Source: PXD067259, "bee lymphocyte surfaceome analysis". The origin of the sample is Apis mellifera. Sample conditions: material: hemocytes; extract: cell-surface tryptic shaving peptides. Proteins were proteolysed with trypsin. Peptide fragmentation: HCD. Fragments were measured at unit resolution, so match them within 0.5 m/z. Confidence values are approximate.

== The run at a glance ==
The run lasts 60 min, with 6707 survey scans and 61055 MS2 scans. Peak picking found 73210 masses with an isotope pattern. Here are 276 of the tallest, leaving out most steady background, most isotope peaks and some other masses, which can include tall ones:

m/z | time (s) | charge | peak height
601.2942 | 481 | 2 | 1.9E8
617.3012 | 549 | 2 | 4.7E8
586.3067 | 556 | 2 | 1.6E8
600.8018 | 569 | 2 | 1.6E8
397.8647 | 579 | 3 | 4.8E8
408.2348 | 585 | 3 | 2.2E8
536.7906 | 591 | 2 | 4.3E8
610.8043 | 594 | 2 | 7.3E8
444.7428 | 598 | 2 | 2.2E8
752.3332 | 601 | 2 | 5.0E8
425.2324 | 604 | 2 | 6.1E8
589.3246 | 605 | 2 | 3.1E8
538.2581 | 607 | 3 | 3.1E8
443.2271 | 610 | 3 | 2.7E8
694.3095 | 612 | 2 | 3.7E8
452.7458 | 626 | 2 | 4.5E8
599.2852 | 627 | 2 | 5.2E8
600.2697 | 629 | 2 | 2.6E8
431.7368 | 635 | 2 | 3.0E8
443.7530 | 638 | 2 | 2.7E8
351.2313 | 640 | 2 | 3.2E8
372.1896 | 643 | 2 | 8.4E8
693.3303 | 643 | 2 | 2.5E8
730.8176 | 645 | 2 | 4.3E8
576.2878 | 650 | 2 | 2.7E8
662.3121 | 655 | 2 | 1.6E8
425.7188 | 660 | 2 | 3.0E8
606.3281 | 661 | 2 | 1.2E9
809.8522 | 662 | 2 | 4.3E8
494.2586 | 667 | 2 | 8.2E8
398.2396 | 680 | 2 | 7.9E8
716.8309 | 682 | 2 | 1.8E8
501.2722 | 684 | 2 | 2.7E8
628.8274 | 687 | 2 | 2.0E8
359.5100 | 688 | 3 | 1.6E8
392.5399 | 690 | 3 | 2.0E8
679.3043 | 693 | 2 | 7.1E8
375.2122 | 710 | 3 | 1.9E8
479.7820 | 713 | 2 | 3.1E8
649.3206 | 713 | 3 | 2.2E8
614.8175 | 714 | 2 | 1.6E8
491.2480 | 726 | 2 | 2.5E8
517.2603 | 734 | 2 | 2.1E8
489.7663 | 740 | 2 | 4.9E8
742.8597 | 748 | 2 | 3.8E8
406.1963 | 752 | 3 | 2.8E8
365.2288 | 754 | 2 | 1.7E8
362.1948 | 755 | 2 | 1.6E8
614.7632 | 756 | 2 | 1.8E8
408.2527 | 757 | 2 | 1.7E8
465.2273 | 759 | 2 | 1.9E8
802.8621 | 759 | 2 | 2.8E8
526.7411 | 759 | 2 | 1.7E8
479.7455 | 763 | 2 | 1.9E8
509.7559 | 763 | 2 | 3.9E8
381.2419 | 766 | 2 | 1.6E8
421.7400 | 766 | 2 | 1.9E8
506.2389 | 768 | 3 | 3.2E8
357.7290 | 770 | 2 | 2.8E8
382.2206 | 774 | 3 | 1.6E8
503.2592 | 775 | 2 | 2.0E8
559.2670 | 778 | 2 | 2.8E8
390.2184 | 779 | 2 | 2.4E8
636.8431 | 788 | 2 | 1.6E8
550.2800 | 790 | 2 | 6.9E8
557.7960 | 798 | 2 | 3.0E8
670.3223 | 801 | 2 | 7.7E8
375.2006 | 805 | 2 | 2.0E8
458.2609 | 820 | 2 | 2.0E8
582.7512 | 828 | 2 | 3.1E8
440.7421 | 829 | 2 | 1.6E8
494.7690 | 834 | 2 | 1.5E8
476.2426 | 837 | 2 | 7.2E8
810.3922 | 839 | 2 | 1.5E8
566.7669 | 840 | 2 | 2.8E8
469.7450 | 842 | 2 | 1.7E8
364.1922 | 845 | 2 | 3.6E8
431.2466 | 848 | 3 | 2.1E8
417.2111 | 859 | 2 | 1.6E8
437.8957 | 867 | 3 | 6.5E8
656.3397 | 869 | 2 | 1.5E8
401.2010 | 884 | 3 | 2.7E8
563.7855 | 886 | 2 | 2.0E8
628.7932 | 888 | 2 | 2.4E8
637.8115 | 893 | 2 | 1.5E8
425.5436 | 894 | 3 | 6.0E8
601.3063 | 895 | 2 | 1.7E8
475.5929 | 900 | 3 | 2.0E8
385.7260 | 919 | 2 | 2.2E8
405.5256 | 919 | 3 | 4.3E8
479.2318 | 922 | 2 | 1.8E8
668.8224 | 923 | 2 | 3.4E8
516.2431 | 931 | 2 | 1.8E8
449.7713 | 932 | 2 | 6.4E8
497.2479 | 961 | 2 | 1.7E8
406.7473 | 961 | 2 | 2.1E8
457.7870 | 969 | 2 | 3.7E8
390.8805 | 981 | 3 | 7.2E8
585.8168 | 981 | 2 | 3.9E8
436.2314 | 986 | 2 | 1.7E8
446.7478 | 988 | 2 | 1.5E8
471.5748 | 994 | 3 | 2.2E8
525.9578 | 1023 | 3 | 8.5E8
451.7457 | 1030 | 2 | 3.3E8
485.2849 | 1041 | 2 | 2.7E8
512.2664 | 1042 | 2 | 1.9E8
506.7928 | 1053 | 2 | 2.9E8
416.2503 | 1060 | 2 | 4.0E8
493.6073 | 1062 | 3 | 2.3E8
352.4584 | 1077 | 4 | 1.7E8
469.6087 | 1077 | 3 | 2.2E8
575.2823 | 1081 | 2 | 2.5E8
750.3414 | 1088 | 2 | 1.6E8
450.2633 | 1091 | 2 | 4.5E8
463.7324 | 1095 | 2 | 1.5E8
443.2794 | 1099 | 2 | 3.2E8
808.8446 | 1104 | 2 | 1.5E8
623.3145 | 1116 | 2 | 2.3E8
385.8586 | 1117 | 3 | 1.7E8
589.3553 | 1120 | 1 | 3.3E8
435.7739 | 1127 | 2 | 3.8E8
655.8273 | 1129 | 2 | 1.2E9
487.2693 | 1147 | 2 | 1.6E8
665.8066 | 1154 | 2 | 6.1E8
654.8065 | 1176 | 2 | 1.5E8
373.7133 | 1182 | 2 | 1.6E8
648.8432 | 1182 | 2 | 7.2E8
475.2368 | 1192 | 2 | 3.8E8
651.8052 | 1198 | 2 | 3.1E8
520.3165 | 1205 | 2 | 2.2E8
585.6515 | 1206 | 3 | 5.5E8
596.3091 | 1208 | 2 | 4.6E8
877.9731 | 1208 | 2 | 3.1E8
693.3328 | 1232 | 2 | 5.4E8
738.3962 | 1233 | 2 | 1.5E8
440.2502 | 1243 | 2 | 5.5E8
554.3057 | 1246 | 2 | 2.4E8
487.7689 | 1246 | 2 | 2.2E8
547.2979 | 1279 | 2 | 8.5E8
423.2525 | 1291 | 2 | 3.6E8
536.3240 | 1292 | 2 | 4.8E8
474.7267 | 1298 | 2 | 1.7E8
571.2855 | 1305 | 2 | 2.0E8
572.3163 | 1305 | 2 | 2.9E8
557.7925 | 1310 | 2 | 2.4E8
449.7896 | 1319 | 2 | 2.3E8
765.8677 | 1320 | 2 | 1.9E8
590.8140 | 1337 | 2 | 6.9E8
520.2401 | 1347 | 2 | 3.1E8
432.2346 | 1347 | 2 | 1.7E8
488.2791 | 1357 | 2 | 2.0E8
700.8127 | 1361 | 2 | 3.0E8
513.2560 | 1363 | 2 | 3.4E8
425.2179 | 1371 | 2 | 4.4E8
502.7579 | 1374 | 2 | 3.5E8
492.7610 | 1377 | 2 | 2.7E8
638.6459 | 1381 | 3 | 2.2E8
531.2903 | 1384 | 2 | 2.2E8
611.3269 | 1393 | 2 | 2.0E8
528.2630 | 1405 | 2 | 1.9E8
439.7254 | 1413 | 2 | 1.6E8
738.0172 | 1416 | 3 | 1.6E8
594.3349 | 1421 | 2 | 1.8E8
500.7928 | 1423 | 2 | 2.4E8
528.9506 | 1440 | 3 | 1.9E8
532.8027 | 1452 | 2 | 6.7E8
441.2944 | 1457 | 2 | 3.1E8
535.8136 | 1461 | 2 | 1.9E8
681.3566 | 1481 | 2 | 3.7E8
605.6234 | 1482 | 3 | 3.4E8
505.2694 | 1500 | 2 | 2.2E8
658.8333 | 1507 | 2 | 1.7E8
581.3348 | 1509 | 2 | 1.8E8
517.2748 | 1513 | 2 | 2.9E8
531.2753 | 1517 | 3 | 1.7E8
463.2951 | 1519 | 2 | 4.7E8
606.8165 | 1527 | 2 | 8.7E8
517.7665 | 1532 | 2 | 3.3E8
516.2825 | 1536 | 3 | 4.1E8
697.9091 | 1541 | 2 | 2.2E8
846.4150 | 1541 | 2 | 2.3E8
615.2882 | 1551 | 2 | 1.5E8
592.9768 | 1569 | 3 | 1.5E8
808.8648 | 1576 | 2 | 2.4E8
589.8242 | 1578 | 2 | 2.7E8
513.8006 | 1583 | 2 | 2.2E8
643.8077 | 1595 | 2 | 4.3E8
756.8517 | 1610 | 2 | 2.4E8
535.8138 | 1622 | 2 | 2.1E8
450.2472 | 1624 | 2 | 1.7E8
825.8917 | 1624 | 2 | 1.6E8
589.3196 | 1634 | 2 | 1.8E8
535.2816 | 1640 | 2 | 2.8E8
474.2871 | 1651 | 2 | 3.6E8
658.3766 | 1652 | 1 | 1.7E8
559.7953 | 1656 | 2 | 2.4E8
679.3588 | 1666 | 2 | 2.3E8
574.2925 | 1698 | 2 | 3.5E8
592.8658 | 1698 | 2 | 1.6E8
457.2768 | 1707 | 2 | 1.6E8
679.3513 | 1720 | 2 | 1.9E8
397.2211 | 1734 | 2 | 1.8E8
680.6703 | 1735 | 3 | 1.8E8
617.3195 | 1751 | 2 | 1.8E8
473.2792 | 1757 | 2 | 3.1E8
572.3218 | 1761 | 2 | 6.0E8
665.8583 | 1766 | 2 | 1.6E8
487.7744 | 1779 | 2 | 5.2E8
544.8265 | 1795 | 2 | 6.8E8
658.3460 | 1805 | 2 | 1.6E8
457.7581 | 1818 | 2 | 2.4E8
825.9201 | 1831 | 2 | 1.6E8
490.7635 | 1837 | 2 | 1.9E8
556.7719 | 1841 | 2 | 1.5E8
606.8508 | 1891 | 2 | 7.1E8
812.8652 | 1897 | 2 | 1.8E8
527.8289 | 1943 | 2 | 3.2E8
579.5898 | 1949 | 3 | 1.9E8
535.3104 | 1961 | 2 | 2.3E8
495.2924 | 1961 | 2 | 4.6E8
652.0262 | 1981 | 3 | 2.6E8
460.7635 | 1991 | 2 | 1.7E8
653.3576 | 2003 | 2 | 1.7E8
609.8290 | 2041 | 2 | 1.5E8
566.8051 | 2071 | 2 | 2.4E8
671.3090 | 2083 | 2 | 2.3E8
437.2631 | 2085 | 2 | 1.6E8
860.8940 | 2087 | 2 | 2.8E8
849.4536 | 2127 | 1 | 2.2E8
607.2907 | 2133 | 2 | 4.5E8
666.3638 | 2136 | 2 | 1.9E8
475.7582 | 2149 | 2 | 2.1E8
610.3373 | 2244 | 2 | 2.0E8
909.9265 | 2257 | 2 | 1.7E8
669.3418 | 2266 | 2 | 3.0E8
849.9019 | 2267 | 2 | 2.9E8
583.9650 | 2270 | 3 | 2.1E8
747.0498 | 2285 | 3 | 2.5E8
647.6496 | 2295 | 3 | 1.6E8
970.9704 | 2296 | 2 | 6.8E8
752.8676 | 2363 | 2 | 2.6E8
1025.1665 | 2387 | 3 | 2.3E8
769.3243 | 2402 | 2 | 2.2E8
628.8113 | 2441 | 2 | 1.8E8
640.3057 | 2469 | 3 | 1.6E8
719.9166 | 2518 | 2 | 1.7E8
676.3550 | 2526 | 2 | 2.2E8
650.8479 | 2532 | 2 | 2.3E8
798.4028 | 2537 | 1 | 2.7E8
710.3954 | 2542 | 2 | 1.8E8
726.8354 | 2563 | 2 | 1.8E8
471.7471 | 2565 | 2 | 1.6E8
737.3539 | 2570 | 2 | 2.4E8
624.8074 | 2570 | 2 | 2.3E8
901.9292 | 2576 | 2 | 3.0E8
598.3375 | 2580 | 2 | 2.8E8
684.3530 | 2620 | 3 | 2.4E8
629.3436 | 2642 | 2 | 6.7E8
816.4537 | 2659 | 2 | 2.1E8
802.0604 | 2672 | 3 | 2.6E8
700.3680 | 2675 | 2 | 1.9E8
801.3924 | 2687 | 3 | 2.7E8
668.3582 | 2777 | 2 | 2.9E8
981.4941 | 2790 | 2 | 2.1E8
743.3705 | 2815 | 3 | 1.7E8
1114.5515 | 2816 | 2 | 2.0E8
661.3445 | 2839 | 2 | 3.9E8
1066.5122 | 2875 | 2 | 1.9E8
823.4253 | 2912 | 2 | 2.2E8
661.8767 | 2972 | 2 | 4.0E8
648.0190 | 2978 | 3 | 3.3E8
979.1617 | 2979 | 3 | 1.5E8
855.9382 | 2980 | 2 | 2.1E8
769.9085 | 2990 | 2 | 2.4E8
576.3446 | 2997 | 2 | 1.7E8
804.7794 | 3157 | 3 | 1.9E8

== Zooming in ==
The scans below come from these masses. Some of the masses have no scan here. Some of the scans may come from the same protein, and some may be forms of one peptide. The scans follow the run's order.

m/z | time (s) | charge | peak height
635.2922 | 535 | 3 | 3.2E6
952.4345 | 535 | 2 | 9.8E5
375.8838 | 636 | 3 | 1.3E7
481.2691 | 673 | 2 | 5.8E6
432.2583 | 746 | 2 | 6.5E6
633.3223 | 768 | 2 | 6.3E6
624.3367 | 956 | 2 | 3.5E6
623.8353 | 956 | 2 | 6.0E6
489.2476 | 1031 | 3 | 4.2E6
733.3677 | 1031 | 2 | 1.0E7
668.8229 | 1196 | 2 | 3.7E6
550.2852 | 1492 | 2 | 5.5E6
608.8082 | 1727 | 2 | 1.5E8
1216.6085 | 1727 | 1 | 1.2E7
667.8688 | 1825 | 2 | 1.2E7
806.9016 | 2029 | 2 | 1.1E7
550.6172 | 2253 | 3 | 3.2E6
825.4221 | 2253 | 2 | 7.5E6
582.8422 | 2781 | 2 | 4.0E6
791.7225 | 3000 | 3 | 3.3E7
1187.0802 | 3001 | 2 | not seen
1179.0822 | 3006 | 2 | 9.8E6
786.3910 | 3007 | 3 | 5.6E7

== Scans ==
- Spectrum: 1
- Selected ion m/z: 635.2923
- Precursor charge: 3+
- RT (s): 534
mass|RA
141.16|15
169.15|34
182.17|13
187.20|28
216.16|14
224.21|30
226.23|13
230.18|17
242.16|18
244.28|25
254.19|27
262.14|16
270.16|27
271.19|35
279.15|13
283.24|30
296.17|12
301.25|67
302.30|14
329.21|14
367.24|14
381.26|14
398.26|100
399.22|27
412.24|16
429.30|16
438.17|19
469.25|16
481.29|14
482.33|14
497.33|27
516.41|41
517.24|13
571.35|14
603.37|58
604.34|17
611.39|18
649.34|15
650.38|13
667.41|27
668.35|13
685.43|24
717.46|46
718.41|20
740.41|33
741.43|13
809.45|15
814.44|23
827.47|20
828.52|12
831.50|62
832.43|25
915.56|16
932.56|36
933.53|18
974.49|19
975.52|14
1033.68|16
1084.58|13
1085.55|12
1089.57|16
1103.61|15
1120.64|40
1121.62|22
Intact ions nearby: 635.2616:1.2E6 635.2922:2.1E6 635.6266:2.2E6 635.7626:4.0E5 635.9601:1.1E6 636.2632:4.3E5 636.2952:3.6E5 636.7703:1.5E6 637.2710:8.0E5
Peak annotations: {"244.28": "y2 +PK", "301.25": "y3 +G", "429.30": "y4 +Q", "516.41": "y5 +S", "603.37": "y6 +S", "717.46": "y7 +N", "831.50": "y8 +N", "932.56": "y9 +T", "1033.68": "y10 +T", "1120.64": "y11 +S", "187.20": "b2 +EG", "685.43": "b7", "226.23": "y2-H2O", "283.24": "y3-H2O", "814.44": "y8-NH3", "915.56": "y9-NH3", "1103.61": "y11-NH3", "169.15": "b2-H2O", "367.24": "b4-H2O", "667.41": "b7-H2O", "517.24": "y5 isotope", "604.34": "y6 isotope", "718.41": "y7 isotope", "832.43": "y8 isotope", "933.53": "y9 isotope", "1121.62": "y11 isotope"}
Proposed peptide: EGTPANDVSTTNNSSQGPK, 99%
From: Synaptic functional regulator FMR1 isoform X2 (410580, A0A7M7R7A5)

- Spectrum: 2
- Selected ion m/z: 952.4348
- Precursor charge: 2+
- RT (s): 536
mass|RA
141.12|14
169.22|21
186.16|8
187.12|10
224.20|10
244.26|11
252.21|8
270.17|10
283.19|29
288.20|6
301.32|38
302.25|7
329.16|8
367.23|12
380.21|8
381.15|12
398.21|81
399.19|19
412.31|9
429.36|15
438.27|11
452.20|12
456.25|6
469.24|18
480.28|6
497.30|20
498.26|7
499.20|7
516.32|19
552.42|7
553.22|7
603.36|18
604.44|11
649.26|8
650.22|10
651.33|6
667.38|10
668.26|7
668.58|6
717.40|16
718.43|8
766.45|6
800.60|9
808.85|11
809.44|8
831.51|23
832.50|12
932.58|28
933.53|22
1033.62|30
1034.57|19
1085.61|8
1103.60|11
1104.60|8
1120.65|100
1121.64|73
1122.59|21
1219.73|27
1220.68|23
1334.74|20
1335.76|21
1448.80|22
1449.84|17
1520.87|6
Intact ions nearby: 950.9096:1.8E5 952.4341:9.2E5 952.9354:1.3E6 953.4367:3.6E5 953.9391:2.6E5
Same neutral mass as scan 1, in a different charge state and at about the same time. Recurring here: that scan's y4, y5, y6, y7, y8, y9, y10 and y11.
Peak annotations: {"244.26": "y2 +PK", "301.32": "y3 +G", "429.36": "y4 +Q", "516.32": "y5 +S", "603.36": "y6 +S", "717.40": "y7 +N", "831.51": "y8 +N", "932.58": "y9 +T", "1033.62": "y10 +T", "1120.65": "y11 +S", "1219.73": "y12 +V", "1334.74": "y13 +D", "1448.80": "y14 +N", "187.12": "b2 +EG", "288.20": "b3 +T", "456.25": "b5 +PA", "412.31": "y4-NH3", "1103.60": "y11-NH3", "169.22": "b2-H2O", "270.17": "b3-H2O", "367.23": "b4-H2O", "438.27": "b5-H2O", "552.42": "b6-H2O", "553.22": "b6-NH3", "667.38": "b7-H2O", "766.45": "b8-H2O", "718.43": "y7 isotope", "832.50": "y8 isotope", "1034.57": "y10 isotope", "1104.60": "y11-NH3 isotope", "1121.64": "y11 isotope", "1220.68": "y12 isotope", "1449.84": "y14 isotope"}
Proposed peptide: EGTPANDVSTTNNSSQGPK, 99%
From: Synaptic functional regulator FMR1 isoform X2 (410580, A0A7M7R7A5)

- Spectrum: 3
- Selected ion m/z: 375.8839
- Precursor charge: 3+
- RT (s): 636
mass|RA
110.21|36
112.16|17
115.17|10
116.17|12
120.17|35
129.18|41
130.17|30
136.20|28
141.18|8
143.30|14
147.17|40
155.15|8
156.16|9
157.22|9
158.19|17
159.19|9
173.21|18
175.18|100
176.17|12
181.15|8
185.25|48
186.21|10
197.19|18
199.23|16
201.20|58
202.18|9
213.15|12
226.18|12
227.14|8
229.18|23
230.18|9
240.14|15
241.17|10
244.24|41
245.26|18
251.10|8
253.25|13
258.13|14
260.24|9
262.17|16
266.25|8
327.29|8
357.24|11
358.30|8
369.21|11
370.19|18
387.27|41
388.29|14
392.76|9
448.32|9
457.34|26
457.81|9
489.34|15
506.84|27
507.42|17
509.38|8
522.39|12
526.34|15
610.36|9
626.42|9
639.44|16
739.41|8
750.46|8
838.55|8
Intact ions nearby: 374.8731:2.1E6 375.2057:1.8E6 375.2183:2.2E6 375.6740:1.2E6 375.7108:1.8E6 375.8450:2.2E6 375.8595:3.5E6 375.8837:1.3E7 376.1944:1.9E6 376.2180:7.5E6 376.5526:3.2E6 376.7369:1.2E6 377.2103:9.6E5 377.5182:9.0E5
Peak annotations: {"175.18": "y1 +R", "173.21": "b2 +AT", "457.34": "b5 +GQV", "838.55": "b10", "157.22": "y1-H2O", "158.19": "y1-NH3", "327.29": "y3-H2O", "155.15": "b2-H2O", "370.19": "parent-H2O 3+"}
Proposed peptide: ATGQVGPGIGLR, 75%; alternatively KSEKHQQLK, 10%
From: Septin (LOC412647, A0A7M7MNK3), if the peptide is right

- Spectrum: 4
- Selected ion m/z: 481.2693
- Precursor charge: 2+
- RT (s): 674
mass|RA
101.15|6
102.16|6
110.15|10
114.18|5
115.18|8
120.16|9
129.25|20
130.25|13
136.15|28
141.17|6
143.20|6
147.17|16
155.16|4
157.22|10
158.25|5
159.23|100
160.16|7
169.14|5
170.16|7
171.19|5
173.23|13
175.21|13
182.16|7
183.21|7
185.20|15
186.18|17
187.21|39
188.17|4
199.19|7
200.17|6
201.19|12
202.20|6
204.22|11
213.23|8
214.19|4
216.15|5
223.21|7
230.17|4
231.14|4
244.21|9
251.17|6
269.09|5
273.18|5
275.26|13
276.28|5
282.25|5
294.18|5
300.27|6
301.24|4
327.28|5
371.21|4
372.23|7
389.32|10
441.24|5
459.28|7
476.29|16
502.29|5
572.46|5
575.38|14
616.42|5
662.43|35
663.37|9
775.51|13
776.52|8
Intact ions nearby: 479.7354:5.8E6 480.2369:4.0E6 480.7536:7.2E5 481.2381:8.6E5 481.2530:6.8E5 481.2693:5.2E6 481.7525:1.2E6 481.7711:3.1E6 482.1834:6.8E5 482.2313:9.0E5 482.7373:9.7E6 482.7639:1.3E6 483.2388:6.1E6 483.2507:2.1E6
Peak annotations: {"147.17": "y1 +K", "204.22": "y2 +G", "275.26": "y3 +A", "389.32": "y4 +N", "476.29": "y5 +S", "575.38": "y6 +V", "662.43": "y7 +S", "775.51": "y8 +I", "187.21": "b2 +SV", "300.27": "b3 +I", "129.25": "y1-H2O", "186.18": "y2-H2O", "372.23": "y4-NH3", "459.28": "y5-NH3", "169.14": "b2-H2O", "282.25": "b3-H2O", "159.23": "a2", "663.37": "y7 isotope", "776.52": "y8 isotope"}
Proposed peptide: SVISVSNAGK, 99%
From: Small ribosomal subunit protein uS5m (411103, A0A7M7GVC3)

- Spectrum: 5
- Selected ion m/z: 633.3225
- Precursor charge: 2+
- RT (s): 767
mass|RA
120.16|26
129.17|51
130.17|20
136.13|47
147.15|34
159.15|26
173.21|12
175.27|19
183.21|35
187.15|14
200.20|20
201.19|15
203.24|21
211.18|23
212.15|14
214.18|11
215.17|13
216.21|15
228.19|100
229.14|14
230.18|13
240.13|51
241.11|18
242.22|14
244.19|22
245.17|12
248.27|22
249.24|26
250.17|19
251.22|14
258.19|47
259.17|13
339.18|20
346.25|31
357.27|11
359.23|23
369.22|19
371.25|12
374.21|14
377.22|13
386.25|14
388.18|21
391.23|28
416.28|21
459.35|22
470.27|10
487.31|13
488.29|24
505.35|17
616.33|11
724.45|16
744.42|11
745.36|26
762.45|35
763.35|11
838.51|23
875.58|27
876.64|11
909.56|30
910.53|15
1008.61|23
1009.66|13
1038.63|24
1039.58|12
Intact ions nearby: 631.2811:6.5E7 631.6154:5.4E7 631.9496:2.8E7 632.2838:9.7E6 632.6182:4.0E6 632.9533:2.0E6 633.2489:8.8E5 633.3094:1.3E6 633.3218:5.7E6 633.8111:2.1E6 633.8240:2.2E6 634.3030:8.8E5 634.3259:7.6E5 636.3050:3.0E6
Peak annotations: {"147.15": "y1 +K", "248.27": "y2 +T", "377.22": "y3 +E", "505.35": "y4 +Q", "762.45": "y6 +QE", "875.58": "y7 +I", "1038.63": "y8 +Y", "228.19": "b2 +LN", "391.23": "b3 +Y", "129.17": "y1-H2O", "359.23": "y3-H2O", "488.29": "y4-NH3", "616.33": "y5-H2O", "211.18": "b2-NH3", "374.21": "b3-NH3", "200.20": "a2", "487.31": "b4-NH3 or y4-H2O", "744.42": "b6-NH3 or y6-H2O", "136.13": "imm. Y", "763.35": "y6 isotope", "876.64": "y7 isotope", "1039.58": "y8 isotope"}
Proposed peptide: LNYIQEQETK, 99%
From: Small ribosomal subunit protein uS5m (411103, A0A7M7GVC3)

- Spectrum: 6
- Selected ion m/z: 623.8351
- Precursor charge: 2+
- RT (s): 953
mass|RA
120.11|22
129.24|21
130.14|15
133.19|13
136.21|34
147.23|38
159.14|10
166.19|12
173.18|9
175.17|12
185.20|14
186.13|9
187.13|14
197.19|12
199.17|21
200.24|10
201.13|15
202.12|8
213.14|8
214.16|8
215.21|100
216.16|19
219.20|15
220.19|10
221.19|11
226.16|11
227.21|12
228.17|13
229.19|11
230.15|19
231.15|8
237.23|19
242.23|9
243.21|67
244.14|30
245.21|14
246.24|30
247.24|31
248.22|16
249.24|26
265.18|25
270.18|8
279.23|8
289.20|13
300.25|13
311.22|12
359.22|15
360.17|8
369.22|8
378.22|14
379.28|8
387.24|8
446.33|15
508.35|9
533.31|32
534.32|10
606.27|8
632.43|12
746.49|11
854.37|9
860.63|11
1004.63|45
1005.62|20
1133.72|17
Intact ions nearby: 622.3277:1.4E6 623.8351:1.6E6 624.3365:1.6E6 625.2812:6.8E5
Peak annotations: {"147.23": "y1 +K", "246.24": "y2 +V", "446.33": "y4 +SI", "533.31": "y5 +S", "632.43": "y6 +V", "746.49": "y7 +N", "860.63": "y8 +N", "1004.63": "y10 +GS", "1133.72": "y11 +E", "243.21": "b2 +IE", "300.25": "b3 +G", "387.24": "b4 +S", "129.24": "y1-H2O", "228.17": "y2-H2O", "369.22": "b4-H2O", "215.21": "a2", "359.22": "a4 or y3", "534.32": "y5 isotope", "1005.62": "y10 isotope"}
Proposed peptide: IEGSNNVSSIVK, 99%
From: Small ribosomal subunit protein uS5m (411103, A0A7M7GVC3)

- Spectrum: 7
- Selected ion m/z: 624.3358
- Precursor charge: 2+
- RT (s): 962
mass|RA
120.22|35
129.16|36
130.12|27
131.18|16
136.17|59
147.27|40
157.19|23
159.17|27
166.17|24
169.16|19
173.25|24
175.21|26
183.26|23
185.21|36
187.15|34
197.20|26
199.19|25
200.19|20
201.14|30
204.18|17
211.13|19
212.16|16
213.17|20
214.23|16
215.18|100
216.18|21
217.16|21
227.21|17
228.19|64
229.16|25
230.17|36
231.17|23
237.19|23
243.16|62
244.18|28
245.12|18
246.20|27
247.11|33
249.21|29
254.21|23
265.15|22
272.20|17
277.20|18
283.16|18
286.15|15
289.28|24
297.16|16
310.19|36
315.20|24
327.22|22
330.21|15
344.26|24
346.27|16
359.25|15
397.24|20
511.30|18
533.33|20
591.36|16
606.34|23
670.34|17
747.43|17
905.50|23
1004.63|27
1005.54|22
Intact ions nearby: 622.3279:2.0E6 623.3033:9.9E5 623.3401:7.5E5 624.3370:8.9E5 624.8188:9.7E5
Peak annotations: {"147.27": "y1 +K", "246.20": "y2 +V", "533.33": "y5 +SSI", "1004.63": "y10", "243.16": "b2 +IE", "129.16": "y1-H2O", "228.19": "y2-H2O", "215.18": "a2", "272.20": "a3", "359.25": "y3 or a4"}
Proposed peptide: IEGSNNVSSIVK at M+1, 75%
From: Small ribosomal subunit protein uS5m (411103, A0A7M7GVC3), if the peptide is right

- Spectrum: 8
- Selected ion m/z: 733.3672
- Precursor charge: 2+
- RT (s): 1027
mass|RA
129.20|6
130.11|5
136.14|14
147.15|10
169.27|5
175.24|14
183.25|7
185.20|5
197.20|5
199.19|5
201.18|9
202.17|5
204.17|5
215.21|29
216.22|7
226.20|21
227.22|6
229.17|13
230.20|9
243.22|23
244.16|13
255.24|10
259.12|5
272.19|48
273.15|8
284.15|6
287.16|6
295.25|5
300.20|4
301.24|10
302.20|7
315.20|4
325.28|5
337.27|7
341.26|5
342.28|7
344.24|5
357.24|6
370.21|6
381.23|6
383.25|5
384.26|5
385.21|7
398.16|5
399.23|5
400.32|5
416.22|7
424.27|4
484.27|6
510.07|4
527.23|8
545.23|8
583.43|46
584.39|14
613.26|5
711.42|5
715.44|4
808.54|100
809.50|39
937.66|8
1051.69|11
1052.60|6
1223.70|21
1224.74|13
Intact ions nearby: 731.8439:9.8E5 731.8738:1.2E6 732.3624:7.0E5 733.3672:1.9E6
Peak annotations: {"175.24": "y1 +R", "385.21": "y3 +IP", "583.43": "y5 +PT", "711.42": "y6 +Q", "808.54": "y7 +P", "937.66": "y8 +E", "1051.69": "y9 +N", "1223.70": "y11 +GD", "243.22": "b2 +IE", "300.20": "b3 +G", "255.24": "y2-NH3", "226.20": "b2-NH3", "215.21": "a2", "272.19": "y2 or a3", "584.39": "y5 isotope", "809.50": "y7 isotope", "1052.60": "y9 isotope", "1224.74": "y11 isotope"}
Proposed peptide: IEGDNEPQPTIPR, 99%
From: Synaptic functional regulator FMR1 isoform X2 (410580, A0A7M7R7A5)

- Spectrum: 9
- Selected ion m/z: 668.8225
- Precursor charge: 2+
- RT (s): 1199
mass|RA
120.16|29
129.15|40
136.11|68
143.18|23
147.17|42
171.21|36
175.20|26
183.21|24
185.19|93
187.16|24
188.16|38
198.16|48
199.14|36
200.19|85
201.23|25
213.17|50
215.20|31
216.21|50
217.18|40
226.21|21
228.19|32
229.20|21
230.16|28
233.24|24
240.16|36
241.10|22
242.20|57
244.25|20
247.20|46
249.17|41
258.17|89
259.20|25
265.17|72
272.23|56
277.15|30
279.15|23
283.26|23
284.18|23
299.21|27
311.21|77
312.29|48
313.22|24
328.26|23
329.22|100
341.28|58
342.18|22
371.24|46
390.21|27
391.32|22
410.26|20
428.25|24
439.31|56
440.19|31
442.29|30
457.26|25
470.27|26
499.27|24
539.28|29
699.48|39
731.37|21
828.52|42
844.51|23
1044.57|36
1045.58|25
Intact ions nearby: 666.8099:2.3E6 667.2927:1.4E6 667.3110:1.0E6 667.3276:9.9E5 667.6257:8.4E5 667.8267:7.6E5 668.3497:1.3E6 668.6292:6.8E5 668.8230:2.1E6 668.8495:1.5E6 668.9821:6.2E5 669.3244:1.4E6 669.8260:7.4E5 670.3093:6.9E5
Peak annotations: {"175.20": "y1 +R", "272.23": "y2 +P", "371.24": "y3 +V", "499.27": "y4 +Q", "699.48": "y6 +SI", "828.52": "y7 +E", "1044.57": "y9 +SE", "265.17": "a2", "136.11": "imm. Y", "1045.58": "y9 isotope"}
Proposed peptide: EYSEESIQVPR, 99%
From: Synaptic functional regulator FMR1 isoform X2 (410580, A0A7M7R7A5)

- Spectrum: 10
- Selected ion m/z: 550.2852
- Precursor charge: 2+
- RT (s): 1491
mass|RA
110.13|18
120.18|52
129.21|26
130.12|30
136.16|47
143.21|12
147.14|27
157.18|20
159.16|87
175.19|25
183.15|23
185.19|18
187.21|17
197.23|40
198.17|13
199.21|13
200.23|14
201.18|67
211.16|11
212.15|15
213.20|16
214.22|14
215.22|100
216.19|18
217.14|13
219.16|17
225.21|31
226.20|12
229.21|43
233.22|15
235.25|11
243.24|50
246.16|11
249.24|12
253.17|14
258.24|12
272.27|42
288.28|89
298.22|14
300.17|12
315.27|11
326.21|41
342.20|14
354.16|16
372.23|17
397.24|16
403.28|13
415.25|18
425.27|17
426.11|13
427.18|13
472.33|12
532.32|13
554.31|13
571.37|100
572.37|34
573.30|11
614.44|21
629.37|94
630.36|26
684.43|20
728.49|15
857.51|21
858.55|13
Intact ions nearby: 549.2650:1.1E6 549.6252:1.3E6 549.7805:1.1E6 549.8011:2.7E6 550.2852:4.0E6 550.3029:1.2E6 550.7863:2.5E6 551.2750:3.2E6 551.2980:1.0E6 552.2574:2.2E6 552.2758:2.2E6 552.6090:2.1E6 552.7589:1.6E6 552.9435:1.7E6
Peak annotations: {"175.19": "y1 +R", "288.28": "y2 +L", "403.28": "y3 +D", "532.32": "y4 +E", "629.37": "y5 +P", "315.27": "y5 2+", "728.49": "y6 +V", "857.51": "y7 +E", "243.24": "b2 +EI", "372.23": "b3 +E", "157.18": "y1-H2O", "225.21": "b2-H2O", "354.16": "b3-H2O", "215.22": "a2", "630.36": "y5 isotope", "858.55": "y7 isotope"}
Proposed peptide: EIEVPEDLR, 99%
From: Synaptic functional regulator FMR1 isoform X2 (410580, A0A7M7R7A5)

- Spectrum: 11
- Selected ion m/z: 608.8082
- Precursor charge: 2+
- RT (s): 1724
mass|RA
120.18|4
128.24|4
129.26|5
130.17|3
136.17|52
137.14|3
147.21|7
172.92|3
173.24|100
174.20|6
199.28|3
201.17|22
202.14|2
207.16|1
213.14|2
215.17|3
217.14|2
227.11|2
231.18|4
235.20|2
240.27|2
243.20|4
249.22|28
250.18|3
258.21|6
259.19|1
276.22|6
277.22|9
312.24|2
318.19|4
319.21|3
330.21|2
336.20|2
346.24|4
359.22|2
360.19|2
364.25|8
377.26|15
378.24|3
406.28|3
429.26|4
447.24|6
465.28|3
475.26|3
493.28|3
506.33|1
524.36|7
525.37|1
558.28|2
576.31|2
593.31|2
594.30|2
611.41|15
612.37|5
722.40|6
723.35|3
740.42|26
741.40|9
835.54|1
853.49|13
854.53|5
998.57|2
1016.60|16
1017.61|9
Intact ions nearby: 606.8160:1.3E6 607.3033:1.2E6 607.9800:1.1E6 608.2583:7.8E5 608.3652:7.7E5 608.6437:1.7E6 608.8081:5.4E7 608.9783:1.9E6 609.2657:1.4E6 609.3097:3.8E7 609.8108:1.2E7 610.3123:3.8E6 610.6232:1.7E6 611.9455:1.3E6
Peak annotations: {"147.21": "y1 +K", "276.22": "y2 +E", "377.26": "y3 +T", "524.36": "y4 +F", "611.41": "y5 +S", "740.42": "y6 +E", "853.49": "y7 +I", "1016.60": "y8 +Y", "201.17": "b2 +SI", "364.25": "b3 +Y", "129.26": "y1-H2O", "258.21": "y2-H2O", "359.22": "y3-H2O", "360.19": "y3-NH3", "506.33": "y4-H2O", "593.31": "y5-H2O", "722.40": "y6-H2O", "998.57": "y8-H2O", "346.24": "b3-H2O", "173.24": "a2", "336.20": "a3", "120.18": "imm. F", "136.17": "imm. Y", "378.24": "y3 isotope", "525.37": "y4 isotope", "612.37": "y5 isotope", "741.40": "y6 isotope", "854.53": "y7 isotope", "1017.61": "y8 isotope"}
Proposed peptide: SIYIESFTEK, 99%
From: Hemocytin isoform X1 (LOC411597, A0A7M7GRN2)

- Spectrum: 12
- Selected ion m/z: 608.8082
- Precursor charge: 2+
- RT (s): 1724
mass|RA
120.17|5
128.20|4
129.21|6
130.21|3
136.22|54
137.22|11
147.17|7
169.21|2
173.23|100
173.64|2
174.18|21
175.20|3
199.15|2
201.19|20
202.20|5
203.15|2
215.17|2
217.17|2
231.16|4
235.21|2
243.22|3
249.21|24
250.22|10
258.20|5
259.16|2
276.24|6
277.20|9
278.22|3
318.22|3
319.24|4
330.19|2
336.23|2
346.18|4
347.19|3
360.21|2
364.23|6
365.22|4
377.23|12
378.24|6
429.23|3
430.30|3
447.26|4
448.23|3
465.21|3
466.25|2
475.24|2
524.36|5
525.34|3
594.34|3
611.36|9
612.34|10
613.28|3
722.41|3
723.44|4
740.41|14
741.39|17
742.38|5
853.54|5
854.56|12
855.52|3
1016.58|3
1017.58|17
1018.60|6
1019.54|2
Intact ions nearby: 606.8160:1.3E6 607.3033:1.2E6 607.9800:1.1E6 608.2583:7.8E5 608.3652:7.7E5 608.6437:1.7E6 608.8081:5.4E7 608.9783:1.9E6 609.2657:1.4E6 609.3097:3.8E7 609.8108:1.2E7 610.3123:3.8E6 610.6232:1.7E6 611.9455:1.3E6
Same precursor as scan 11 and at about the same time. The peaks in common include that scan's y1, y2, y3, y4, y5, y6, y7 and y8.
Peak annotations: {"147.17": "y1 +K", "276.24": "y2 +E", "377.23": "y3 +T", "524.36": "y4 +F", "611.36": "y5 +S", "740.41": "y6 +E", "853.54": "y7 +I", "1016.58": "y8 +Y", "201.19": "b2 +SI", "364.23": "b3 +Y", "129.21": "y1-H2O", "258.20": "y2-H2O", "360.21": "y3-NH3", "594.34": "y5-NH3", "722.41": "y6-H2O", "723.44": "y6-NH3", "346.18": "b3-H2O", "173.23": "a2", "336.23": "a3", "120.17": "imm. F", "136.22": "imm. Y"}
Proposed peptide: SIYIESFTEK, 99%
From: Hemocytin isoform X1 (LOC411597, A0A7M7GRN2)

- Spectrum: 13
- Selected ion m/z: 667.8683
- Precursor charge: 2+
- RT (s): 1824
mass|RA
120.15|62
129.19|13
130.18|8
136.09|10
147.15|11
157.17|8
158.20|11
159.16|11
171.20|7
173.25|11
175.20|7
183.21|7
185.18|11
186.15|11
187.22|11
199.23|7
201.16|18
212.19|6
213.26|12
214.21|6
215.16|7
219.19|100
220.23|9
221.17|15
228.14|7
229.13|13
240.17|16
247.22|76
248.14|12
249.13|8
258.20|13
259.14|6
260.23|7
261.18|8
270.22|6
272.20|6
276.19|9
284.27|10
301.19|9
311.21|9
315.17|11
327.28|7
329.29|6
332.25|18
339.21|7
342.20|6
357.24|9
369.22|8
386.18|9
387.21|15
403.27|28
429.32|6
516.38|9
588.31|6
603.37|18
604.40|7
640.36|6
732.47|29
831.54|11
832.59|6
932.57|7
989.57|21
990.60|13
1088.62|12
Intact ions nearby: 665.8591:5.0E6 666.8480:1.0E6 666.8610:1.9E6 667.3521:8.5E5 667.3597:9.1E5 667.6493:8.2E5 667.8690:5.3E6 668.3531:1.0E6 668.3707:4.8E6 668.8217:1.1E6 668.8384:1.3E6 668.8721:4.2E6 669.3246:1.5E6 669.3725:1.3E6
Peak annotations: {"147.15": "y1 +K", "332.25": "y3 +NA", "516.38": "y5 +IA", "831.54": "y8 +VES", "989.57": "y10 +GT", "1088.62": "y11 +V", "247.22": "b2 +VF", "129.19": "y1-H2O", "201.16": "y2-NH3", "315.17": "y3-NH3", "229.13": "b2-H2O", "219.19": "a2", "403.27": "y4 or b4", "603.37": "y6 or b6", "732.47": "y7 or b7", "120.15": "imm. F", "832.59": "y8 isotope", "990.60": "y10 isotope"}
Proposed peptide: VFVGTVESIANAK, 99%
From: Synaptic functional regulator FMR1 isoform X2 (410580, A0A7M7R7A5)

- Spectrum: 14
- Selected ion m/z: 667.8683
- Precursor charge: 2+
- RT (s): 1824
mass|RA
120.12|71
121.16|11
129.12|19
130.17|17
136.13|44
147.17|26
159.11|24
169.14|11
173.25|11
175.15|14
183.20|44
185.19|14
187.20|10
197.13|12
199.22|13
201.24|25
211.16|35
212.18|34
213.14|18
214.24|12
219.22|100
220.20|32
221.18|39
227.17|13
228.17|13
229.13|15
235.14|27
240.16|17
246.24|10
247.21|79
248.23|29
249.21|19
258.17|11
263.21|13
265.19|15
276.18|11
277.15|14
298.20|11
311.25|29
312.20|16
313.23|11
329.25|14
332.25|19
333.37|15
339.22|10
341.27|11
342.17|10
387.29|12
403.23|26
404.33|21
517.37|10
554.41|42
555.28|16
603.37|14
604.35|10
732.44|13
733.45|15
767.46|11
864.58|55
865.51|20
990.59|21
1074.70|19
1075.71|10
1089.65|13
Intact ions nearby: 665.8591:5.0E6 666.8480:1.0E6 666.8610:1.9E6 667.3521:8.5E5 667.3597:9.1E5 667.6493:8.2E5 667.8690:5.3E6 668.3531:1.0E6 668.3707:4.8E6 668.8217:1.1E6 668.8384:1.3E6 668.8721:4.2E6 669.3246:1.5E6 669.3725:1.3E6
Same precursor as scan 13 and at about the same time. The peaks in common include scan 13's b2, y1 and y3.
Peak annotations: {"147.17": "y1 +K", "332.25": "y3 +NA", "247.21": "b2 +VF", "129.12": "y1-H2O", "229.13": "b2-H2O", "219.22": "a2", "1089.65": "a11", "403.23": "y4 or b4", "603.37": "y6 or b6", "732.44": "y7 or b7", "120.12": "imm. F"}
Proposed peptide: VFVGTVESIANAK, 99%
From: Synaptic functional regulator FMR1 isoform X2 (410580, A0A7M7R7A5)

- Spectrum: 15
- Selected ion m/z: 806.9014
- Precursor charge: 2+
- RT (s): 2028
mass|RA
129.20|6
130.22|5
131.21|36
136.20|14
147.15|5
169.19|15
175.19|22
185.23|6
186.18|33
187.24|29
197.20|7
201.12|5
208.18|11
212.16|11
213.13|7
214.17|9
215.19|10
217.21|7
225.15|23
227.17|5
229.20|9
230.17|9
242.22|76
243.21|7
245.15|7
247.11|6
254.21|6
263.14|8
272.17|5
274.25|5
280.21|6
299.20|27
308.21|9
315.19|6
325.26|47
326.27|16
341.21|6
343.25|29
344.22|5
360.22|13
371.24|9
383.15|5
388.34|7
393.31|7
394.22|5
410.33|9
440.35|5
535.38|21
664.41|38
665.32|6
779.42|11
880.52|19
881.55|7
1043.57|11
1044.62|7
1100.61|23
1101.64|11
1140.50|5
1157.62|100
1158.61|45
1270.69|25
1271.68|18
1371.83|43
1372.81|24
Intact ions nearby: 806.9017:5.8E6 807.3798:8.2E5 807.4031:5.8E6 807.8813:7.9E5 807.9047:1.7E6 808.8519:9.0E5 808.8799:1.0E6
Peak annotations: {"175.19": "y1 +R", "274.25": "y2 +V", "388.34": "y3 +N", "535.38": "y4 +F", "664.41": "y5 +E", "779.42": "y6 +D", "880.52": "y7 +T", "1043.57": "y8 +Y", "1100.61": "y9 +G", "1157.62": "y10 +G", "1270.69": "y11 +I", "1371.83": "y12 +T", "242.22": "b2 +LQ", "343.25": "b3 +T", "371.24": "y3-NH3", "1140.50": "y10-NH3", "225.15": "b2-NH3", "325.26": "b3-H2O", "214.17": "a2", "315.19": "a3", "136.20": "imm. Y", "665.32": "y5 isotope", "881.55": "y7 isotope", "1044.62": "y8 isotope", "1101.64": "y9 isotope", "1158.61": "y10 isotope", "1271.68": "y11 isotope", "1372.81": "y12 isotope"}
Proposed peptide: LQTIGGYTDEFNVR, 99%
From: Synaptic functional regulator FMR1 isoform X2 (410580, A0A7M7R7A5)

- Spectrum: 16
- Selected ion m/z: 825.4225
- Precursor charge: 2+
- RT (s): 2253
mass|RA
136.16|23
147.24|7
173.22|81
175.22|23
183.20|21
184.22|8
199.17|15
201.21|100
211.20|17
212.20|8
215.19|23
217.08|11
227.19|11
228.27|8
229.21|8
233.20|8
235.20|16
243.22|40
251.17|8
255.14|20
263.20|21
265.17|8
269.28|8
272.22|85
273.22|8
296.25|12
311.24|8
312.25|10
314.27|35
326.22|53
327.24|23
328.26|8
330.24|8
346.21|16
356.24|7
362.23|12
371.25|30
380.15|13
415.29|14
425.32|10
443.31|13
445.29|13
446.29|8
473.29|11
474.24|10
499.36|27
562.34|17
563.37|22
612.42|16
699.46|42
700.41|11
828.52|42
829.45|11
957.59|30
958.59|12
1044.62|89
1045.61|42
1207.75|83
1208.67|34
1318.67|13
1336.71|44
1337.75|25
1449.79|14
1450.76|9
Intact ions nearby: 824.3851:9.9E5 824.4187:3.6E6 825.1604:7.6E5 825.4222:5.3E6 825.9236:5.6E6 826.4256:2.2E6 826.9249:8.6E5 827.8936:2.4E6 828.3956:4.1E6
Compared with scan 9, this peptide measures about 313.20 Da heavier. The peaks in common include that scan's y1, y2, y3, y4, y6, y7 and y9.
Peak annotations: {"175.22": "y1 +R", "272.22": "y2 +P", "371.25": "y3 +V", "499.36": "y4 +Q", "612.42": "y5 +I", "699.46": "y6 +S", "828.52": "y7 +E", "957.59": "y8 +E", "1044.62": "y9 +S", "1207.75": "y10 +Y", "1336.71": "y11 +E", "1449.79": "y12 +L", "201.21": "b2 +SL", "314.27": "b3 +L", "443.31": "b4 +E", "255.14": "y2-NH3", "1318.67": "y11-H2O", "183.20": "b2-H2O", "296.25": "b3-H2O", "425.32": "b4-H2O", "173.22": "a2", "415.29": "a4", "136.16": "imm. Y", "700.41": "y6 isotope", "829.45": "y7 isotope", "958.59": "y8 isotope", "1045.61": "y9 isotope", "1208.67": "y10 isotope", "1337.75": "y11 isotope", "1450.76": "y12 isotope"}
Proposed peptide: SLLEYSEESIQVPR, 99%
From: Synaptic functional regulator FMR1 isoform X2 (410580, A0A7M7R7A5)

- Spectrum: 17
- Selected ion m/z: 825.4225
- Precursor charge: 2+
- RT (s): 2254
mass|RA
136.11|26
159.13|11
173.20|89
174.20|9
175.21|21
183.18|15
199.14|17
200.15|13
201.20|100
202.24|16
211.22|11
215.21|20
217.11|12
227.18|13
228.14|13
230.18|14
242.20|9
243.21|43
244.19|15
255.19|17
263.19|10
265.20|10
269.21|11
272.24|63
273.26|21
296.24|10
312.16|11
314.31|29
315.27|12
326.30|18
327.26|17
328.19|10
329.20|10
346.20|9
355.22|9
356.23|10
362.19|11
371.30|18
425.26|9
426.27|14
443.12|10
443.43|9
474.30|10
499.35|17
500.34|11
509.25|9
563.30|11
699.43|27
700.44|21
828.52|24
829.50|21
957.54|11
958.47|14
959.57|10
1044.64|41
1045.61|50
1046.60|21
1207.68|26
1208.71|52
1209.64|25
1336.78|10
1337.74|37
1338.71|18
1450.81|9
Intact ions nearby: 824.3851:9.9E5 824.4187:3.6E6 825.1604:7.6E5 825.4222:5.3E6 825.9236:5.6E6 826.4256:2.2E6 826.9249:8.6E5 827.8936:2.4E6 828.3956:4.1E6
The same precursor as scan 16 and at about the same time. The peaks in common include scan 16's y3, y4, y6, y7, y8, y9, y10 and y11.
Peak annotations: {"175.21": "y1 +R", "272.24": "y2 +P", "371.30": "y3 +V", "499.35": "y4 +Q", "699.43": "y6 +SI", "828.52": "y7 +E", "957.54": "y8 +E", "1044.64": "y9 +S", "1207.68": "y10 +Y", "1336.78": "y11 +E", "201.20": "b2 +SL", "314.31": "b3 +L", "443.43": "b4 +E", "255.19": "y2-NH3", "183.18": "b2-H2O", "296.24": "b3-H2O", "425.26": "b4-H2O", "173.20": "a2", "136.11": "imm. Y"}
Proposed peptide: SLLEYSEESIQVPR, 99%
From: Synaptic functional regulator FMR1 isoform X2 (410580, A0A7M7R7A5)

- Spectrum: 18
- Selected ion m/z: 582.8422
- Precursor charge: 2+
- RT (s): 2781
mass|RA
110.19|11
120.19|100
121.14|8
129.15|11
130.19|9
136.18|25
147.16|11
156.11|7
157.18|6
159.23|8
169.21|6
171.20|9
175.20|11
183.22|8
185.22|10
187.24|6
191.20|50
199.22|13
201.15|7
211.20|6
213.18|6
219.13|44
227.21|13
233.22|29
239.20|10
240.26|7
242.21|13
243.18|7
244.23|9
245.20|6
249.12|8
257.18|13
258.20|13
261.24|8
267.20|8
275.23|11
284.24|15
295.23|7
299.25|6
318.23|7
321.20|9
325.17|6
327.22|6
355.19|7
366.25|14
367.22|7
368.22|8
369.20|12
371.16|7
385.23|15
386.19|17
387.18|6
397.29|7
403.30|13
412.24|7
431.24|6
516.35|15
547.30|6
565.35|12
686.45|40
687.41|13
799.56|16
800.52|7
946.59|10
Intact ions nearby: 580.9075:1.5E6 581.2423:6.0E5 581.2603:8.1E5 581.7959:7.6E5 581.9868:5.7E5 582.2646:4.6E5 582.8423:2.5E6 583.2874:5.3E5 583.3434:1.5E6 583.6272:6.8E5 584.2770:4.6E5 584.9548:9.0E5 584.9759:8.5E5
Peak annotations: {"147.16": "y1 +K", "275.23": "y2 +Q", "403.30": "y3 +Q", "516.35": "y4 +L", "686.45": "y6 +GL", "799.56": "y7 +I", "946.59": "y8 +F", "547.30": "y9 2+ +F", "219.13": "b2 +AF", "366.25": "b3 +F", "129.15": "y1-H2O", "257.18": "y2-H2O", "385.23": "y3-H2O", "386.19": "y3-NH3", "201.15": "b2-H2O", "191.20": "a2", "120.19": "imm. F", "387.18": "y3-NH3 isotope", "687.41": "y6 isotope", "800.52": "y7 isotope"}
Proposed peptide: AFFIGLLQQK, 99%
From: Small ribosomal subunit protein uS5m (411103, A0A7M7GVC3)

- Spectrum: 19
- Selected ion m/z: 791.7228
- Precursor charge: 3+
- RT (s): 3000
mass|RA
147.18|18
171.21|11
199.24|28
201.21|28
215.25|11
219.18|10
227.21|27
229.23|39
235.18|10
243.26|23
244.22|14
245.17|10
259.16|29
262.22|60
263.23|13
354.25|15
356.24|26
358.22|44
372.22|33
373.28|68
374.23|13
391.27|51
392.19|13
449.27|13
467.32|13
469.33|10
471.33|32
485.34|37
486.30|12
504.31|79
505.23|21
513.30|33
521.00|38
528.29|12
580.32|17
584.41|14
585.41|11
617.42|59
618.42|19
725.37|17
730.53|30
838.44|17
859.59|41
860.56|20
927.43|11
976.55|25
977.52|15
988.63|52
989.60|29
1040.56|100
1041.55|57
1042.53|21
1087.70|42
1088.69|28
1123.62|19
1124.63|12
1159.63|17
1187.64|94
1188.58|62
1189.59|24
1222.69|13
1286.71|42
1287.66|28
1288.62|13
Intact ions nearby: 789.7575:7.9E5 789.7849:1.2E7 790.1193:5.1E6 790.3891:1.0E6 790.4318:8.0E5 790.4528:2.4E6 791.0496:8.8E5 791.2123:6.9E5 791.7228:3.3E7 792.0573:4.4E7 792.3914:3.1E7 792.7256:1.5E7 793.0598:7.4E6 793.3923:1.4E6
Peak annotations: {"147.18": "y1 +K", "262.22": "y2 +D", "391.27": "y3 +E", "504.31": "y4 +I", "617.42": "y5 +L", "730.53": "y6 +I", "859.59": "y7 +E", "988.63": "y8 +E", "1087.70": "y9 +V", "513.30": "b4", "725.37": "b6 +PD", "838.44": "b7 +I", "1040.56": "b9 +SD", "521.00": "b9 2+", "1187.64": "b10 +F", "1286.71": "b11 +V", "373.28": "y3-H2O", "243.26": "b2-H2O", "358.22": "b3-H2O", "485.34": "a4", "392.19": "y3 isotope", "505.23": "y4 isotope", "618.42": "y5 isotope", "860.56": "y7 isotope", "989.60": "y8 isotope", "1041.55": "b9 isotope", "1088.69": "y9 isotope", "1188.58": "b10 isotope", "1287.66": "b11 isotope"}
Proposed peptide: IM[Oxidation]DHPDISDFVVEEILIEDK, 98%
From: Hemocytin isoform X1 (LOC411597, A0A7M7GRN2)

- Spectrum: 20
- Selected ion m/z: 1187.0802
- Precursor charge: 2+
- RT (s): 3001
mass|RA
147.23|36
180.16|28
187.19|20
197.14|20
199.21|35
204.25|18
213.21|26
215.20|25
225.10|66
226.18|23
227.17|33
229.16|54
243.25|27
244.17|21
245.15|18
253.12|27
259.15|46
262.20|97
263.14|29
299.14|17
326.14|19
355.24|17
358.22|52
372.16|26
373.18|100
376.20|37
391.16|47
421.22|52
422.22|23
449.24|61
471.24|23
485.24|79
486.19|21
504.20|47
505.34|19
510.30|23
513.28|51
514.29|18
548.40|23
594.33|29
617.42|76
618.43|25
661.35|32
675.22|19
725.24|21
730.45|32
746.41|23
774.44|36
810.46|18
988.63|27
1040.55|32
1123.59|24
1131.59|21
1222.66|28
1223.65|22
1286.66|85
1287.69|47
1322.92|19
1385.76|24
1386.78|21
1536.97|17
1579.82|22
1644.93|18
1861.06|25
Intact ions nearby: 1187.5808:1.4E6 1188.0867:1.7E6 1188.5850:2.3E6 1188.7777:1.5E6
The same neutral mass as scan 19, at another charge and at about the same time. Recurring here: scan 19's b11, y1, y2, y3, y4, y5, y6 and y8.
Peak annotations: {"147.23": "y1 +K", "262.20": "y2 +D", "391.16": "y3 +E", "504.20": "y4 +I", "617.42": "y5 +L", "730.45": "y6 +I", "988.63": "y8 +EE", "1861.06": "y16", "376.20": "b3 +IM[Oxidation]D", "513.28": "b4 +H", "1040.55": "b9", "1286.66": "b11 +FV", "1385.76": "b12 +V", "373.18": "y3-H2O", "243.25": "b2-H2O", "358.22": "b3-H2O", "485.24": "a4", "810.46": "a7", "594.33": "b10 2+ or y10 2+", "725.24": "b6 or y12 2+", "505.34": "y4 isotope", "514.29": "b4 isotope", "618.43": "y5 isotope", "1287.69": "b11 isotope", "1386.78": "b12 isotope"}
Proposed peptide: IM[Oxidation]DHPDISDFVVEEILIEDK, 98%
From: Hemocytin isoform X1 (LOC411597, A0A7M7GRN2)

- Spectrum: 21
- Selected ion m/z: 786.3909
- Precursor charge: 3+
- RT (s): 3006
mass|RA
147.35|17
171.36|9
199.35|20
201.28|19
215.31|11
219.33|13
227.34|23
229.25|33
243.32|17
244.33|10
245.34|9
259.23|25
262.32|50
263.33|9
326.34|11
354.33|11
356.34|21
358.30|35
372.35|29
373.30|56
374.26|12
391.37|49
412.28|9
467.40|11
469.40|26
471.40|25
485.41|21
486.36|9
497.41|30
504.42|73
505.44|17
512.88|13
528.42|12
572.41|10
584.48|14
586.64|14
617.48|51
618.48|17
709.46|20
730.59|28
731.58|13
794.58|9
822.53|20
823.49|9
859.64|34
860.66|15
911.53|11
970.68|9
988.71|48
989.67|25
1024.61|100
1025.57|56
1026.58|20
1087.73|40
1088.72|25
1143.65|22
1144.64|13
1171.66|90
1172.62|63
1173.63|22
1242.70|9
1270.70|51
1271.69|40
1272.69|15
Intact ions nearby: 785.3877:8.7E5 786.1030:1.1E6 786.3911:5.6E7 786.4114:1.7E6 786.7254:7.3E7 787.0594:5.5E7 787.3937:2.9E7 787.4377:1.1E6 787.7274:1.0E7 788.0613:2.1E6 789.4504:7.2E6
Compared with scan 20, this peptide measures about 15.99 Da lighter. The peaks in common include scan 20's y1, y2, y3, y4, y5, y6 and y8. Shifted by that mass: that scan's b4 to 497.41, b9 to 1024.61, b11 to 1270.70.
Peak annotations: {"147.35": "y1 +K", "262.32": "y2 +D", "391.37": "y3 +E", "504.42": "y4 +I", "617.48": "y5 +L", "730.59": "y6 +I", "859.64": "y7 +E", "988.71": "y8 +E", "1087.73": "y9 +V", "497.41": "b4", "709.46": "b6 +PD", "822.53": "b7 +I", "1024.61": "b9 +SD", "512.88": "b9 2+", "1171.66": "b10 +F", "586.64": "b10 2+", "1270.70": "b11 +V", "373.30": "y3-H2O", "970.68": "y8-H2O", "227.34": "b2-H2O", "469.40": "a4", "794.58": "a7", "505.44": "y4 isotope", "618.48": "y5 isotope", "731.58": "y6 isotope", "823.49": "b7 isotope", "860.66": "y7 isotope", "989.67": "y8 isotope", "1025.57": "b9 isotope", "1088.72": "y9 isotope", "1172.62": "b10 isotope", "1271.69": "b11 isotope"}
Proposed peptide: IMDHPDISDFVVEEILIEDK, 99%
From: Hemocytin isoform X1 (LOC411597, A0A7M7GRN2)

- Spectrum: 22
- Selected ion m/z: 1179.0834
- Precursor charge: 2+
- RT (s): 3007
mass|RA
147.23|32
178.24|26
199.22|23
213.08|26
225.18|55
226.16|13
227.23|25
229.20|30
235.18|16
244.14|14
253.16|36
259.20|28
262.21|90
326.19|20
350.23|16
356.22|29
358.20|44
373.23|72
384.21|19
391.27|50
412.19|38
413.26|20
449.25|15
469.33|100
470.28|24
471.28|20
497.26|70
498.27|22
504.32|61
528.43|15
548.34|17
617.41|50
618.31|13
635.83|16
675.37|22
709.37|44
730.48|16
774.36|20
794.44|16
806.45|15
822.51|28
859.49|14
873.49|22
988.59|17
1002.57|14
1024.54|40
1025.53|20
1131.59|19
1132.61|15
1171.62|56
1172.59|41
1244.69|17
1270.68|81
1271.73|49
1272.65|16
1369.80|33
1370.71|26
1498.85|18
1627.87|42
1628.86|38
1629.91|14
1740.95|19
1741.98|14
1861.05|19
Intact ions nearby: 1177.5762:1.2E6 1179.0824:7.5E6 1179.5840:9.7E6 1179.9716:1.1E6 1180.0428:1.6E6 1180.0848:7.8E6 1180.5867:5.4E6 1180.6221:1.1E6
The same neutral mass as scan 21, at another charge and at about the same time. The peaks in common include scan 21's y1, y2, y3, y4, y5, y6, y7 and y8.
Peak annotations: {"147.23": "y1 +K", "262.21": "y2 +D", "391.27": "y3 +E", "504.32": "y4 +I", "617.41": "y5 +L", "730.48": "y6 +I", "859.49": "y7 +E", "988.59": "y8 +E", "1861.05": "y16", "497.26": "b4", "709.37": "b6 +PD", "822.51": "b7 +I", "1024.54": "b9 +SD", "1171.62": "b10 +F", "1270.68": "b11 +V", "1369.80": "b12 +V", "1498.85": "b13 +E", "1627.87": "b14 +E", "1740.95": "b15 +I", "244.14": "y2-H2O", "373.23": "y3-H2O", "227.23": "b2-H2O", "469.33": "a4", "794.44": "a7", "498.27": "b4 isotope", "618.31": "y5 isotope", "1025.53": "b9 isotope", "1172.59": "b10 isotope", "1271.73": "b11 isotope", "1370.71": "b12 isotope", "1628.86": "b14 isotope", "1741.98": "b15 isotope"}
Proposed peptide: IMDHPDISDFVVEEILIEDK, 99%
From: Hemocytin isoform X1 (LOC411597, A0A7M7GRN2)

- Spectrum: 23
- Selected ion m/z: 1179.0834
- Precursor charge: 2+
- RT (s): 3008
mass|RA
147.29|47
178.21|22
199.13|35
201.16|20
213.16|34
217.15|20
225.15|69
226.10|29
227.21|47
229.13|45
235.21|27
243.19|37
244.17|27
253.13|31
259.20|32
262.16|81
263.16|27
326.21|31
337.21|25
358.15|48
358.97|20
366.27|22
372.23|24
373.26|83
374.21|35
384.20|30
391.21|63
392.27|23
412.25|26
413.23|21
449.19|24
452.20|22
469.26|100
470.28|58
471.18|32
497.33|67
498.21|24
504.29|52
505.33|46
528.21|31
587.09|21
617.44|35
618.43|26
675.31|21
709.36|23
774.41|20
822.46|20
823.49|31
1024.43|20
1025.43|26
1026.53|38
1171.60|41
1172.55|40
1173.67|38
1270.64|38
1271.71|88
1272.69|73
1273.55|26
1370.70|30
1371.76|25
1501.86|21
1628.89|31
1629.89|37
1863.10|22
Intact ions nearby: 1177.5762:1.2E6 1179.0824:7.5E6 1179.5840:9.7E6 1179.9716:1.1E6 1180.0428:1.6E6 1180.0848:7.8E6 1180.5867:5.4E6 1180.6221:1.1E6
The same precursor as scan 22 and at about the same time. Recurring here: that scan's b9, b10, b11, y1, y2, y3, y4 and y5.
Peak annotations: {"147.29": "y1 +K", "262.16": "y2 +D", "391.21": "y3 +E", "504.29": "y4 +I", "617.44": "y5 +L", "497.33": "b4", "709.36": "b6 +PD", "822.46": "b7 +I", "1024.43": "b9 +SD", "1171.60": "b10 +F", "1270.64": "b11 +V", "373.26": "y3-H2O", "227.21": "b2-H2O", "217.15": "a2", "469.26": "a4", "392.27": "y3 isotope", "498.21": "b4 isotope"}
Proposed peptide: IMDHPDISDFVVEEILIEDK, 99%
From: Hemocytin isoform X1 (LOC411597, A0A7M7GRN2)

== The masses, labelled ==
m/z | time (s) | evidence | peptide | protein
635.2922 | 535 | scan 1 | EGTPANDVSTTNNSSQGPK | Synaptic functional regulator FMR1 isoform X2 (A0A7M7R7A5)
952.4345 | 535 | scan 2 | EGTPANDVSTTNNSSQGPK | Synaptic functional regulator FMR1 isoform X2 (A0A7M7R7A5)
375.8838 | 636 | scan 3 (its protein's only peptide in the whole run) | ATGQVGPGIGLR (uncertain) | Septin (A0A7M7MNK3), if the peptide is right (rests on one peptide)
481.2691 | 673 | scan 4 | SVISVSNAGK | Small ribosomal subunit protein uS5m (A0A7M7GVC3)
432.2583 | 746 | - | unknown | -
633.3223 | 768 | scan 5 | LNYIQEQETK | Small ribosomal subunit protein uS5m (A0A7M7GVC3)
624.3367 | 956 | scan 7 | IEGSNNVSSIVK at M+1 (uncertain) | Small ribosomal subunit protein uS5m (A0A7M7GVC3), if the peptide is right
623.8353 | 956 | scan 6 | IEGSNNVSSIVK | Small ribosomal subunit protein uS5m (A0A7M7GVC3)
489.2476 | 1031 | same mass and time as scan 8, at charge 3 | IEGDNEPQPTIPR | Synaptic functional regulator FMR1 isoform X2 (A0A7M7R7A5)
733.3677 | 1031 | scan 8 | IEGDNEPQPTIPR | Synaptic functional regulator FMR1 isoform X2 (A0A7M7R7A5)
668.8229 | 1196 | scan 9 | EYSEESIQVPR | Synaptic functional regulator FMR1 isoform X2 (A0A7M7R7A5)
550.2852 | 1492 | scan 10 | EIEVPEDLR | Synaptic functional regulator FMR1 isoform X2 (A0A7M7R7A5)
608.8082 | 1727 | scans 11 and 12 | SIYIESFTEK | Hemocytin isoform X1 (A0A7M7GRN2)
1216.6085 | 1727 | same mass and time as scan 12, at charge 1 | SIYIESFTEK | Hemocytin isoform X1 (A0A7M7GRN2)
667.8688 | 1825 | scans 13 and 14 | VFVGTVESIANAK | Synaptic functional regulator FMR1 isoform X2 (A0A7M7R7A5)
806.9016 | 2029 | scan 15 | LQTIGGYTDEFNVR | Synaptic functional regulator FMR1 isoform X2 (A0A7M7R7A5)
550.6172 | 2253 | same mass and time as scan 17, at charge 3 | SLLEYSEESIQVPR | Synaptic functional regulator FMR1 isoform X2 (A0A7M7R7A5)
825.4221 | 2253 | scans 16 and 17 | SLLEYSEESIQVPR | Synaptic functional regulator FMR1 isoform X2 (A0A7M7R7A5)
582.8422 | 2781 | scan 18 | AFFIGLLQQK | Small ribosomal subunit protein uS5m (A0A7M7GVC3)
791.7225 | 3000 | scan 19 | IM[Oxidation]DHPDISDFVVEEILIEDK | Hemocytin isoform X1 (A0A7M7GRN2)
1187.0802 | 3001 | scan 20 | IM[Oxidation]DHPDISDFVVEEILIEDK | Hemocytin isoform X1 (A0A7M7GRN2)
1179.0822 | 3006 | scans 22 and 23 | IMDHPDISDFVVEEILIEDK | Hemocytin isoform X1 (A0A7M7GRN2)
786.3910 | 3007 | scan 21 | IMDHPDISDFVVEEILIEDK | Hemocytin isoform X1 (A0A7M7GRN2)

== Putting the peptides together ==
- Scans 1, 2, 8, 9, 10, 13, 14, 15, 16 and 17: 7 peptides of Synaptic functional regulator FMR1 isoform X2 (410580, A0A7M7R7A5). These scans cover residues 130-138, 214-227, 278-291, 319-331, 339-351 and 553-571 of its 597 residues.
- Scans 4, 5, 6 and 18: 4 peptides of Small ribosomal subunit protein uS5m (411103, A0A7M7GVC3). These scans cover residues 79-88, 142-151 and 309-330 of its 457 residues. Scan 7 may belong here too.
- Scans 11, 12, 19, 20, 21, 22 and 23: 2 peptides of Hemocytin isoform X1 (LOC411597, A0A7M7GRN2). These scans cover residues 3503-3522 and 3633-3642 of its 3923 residues.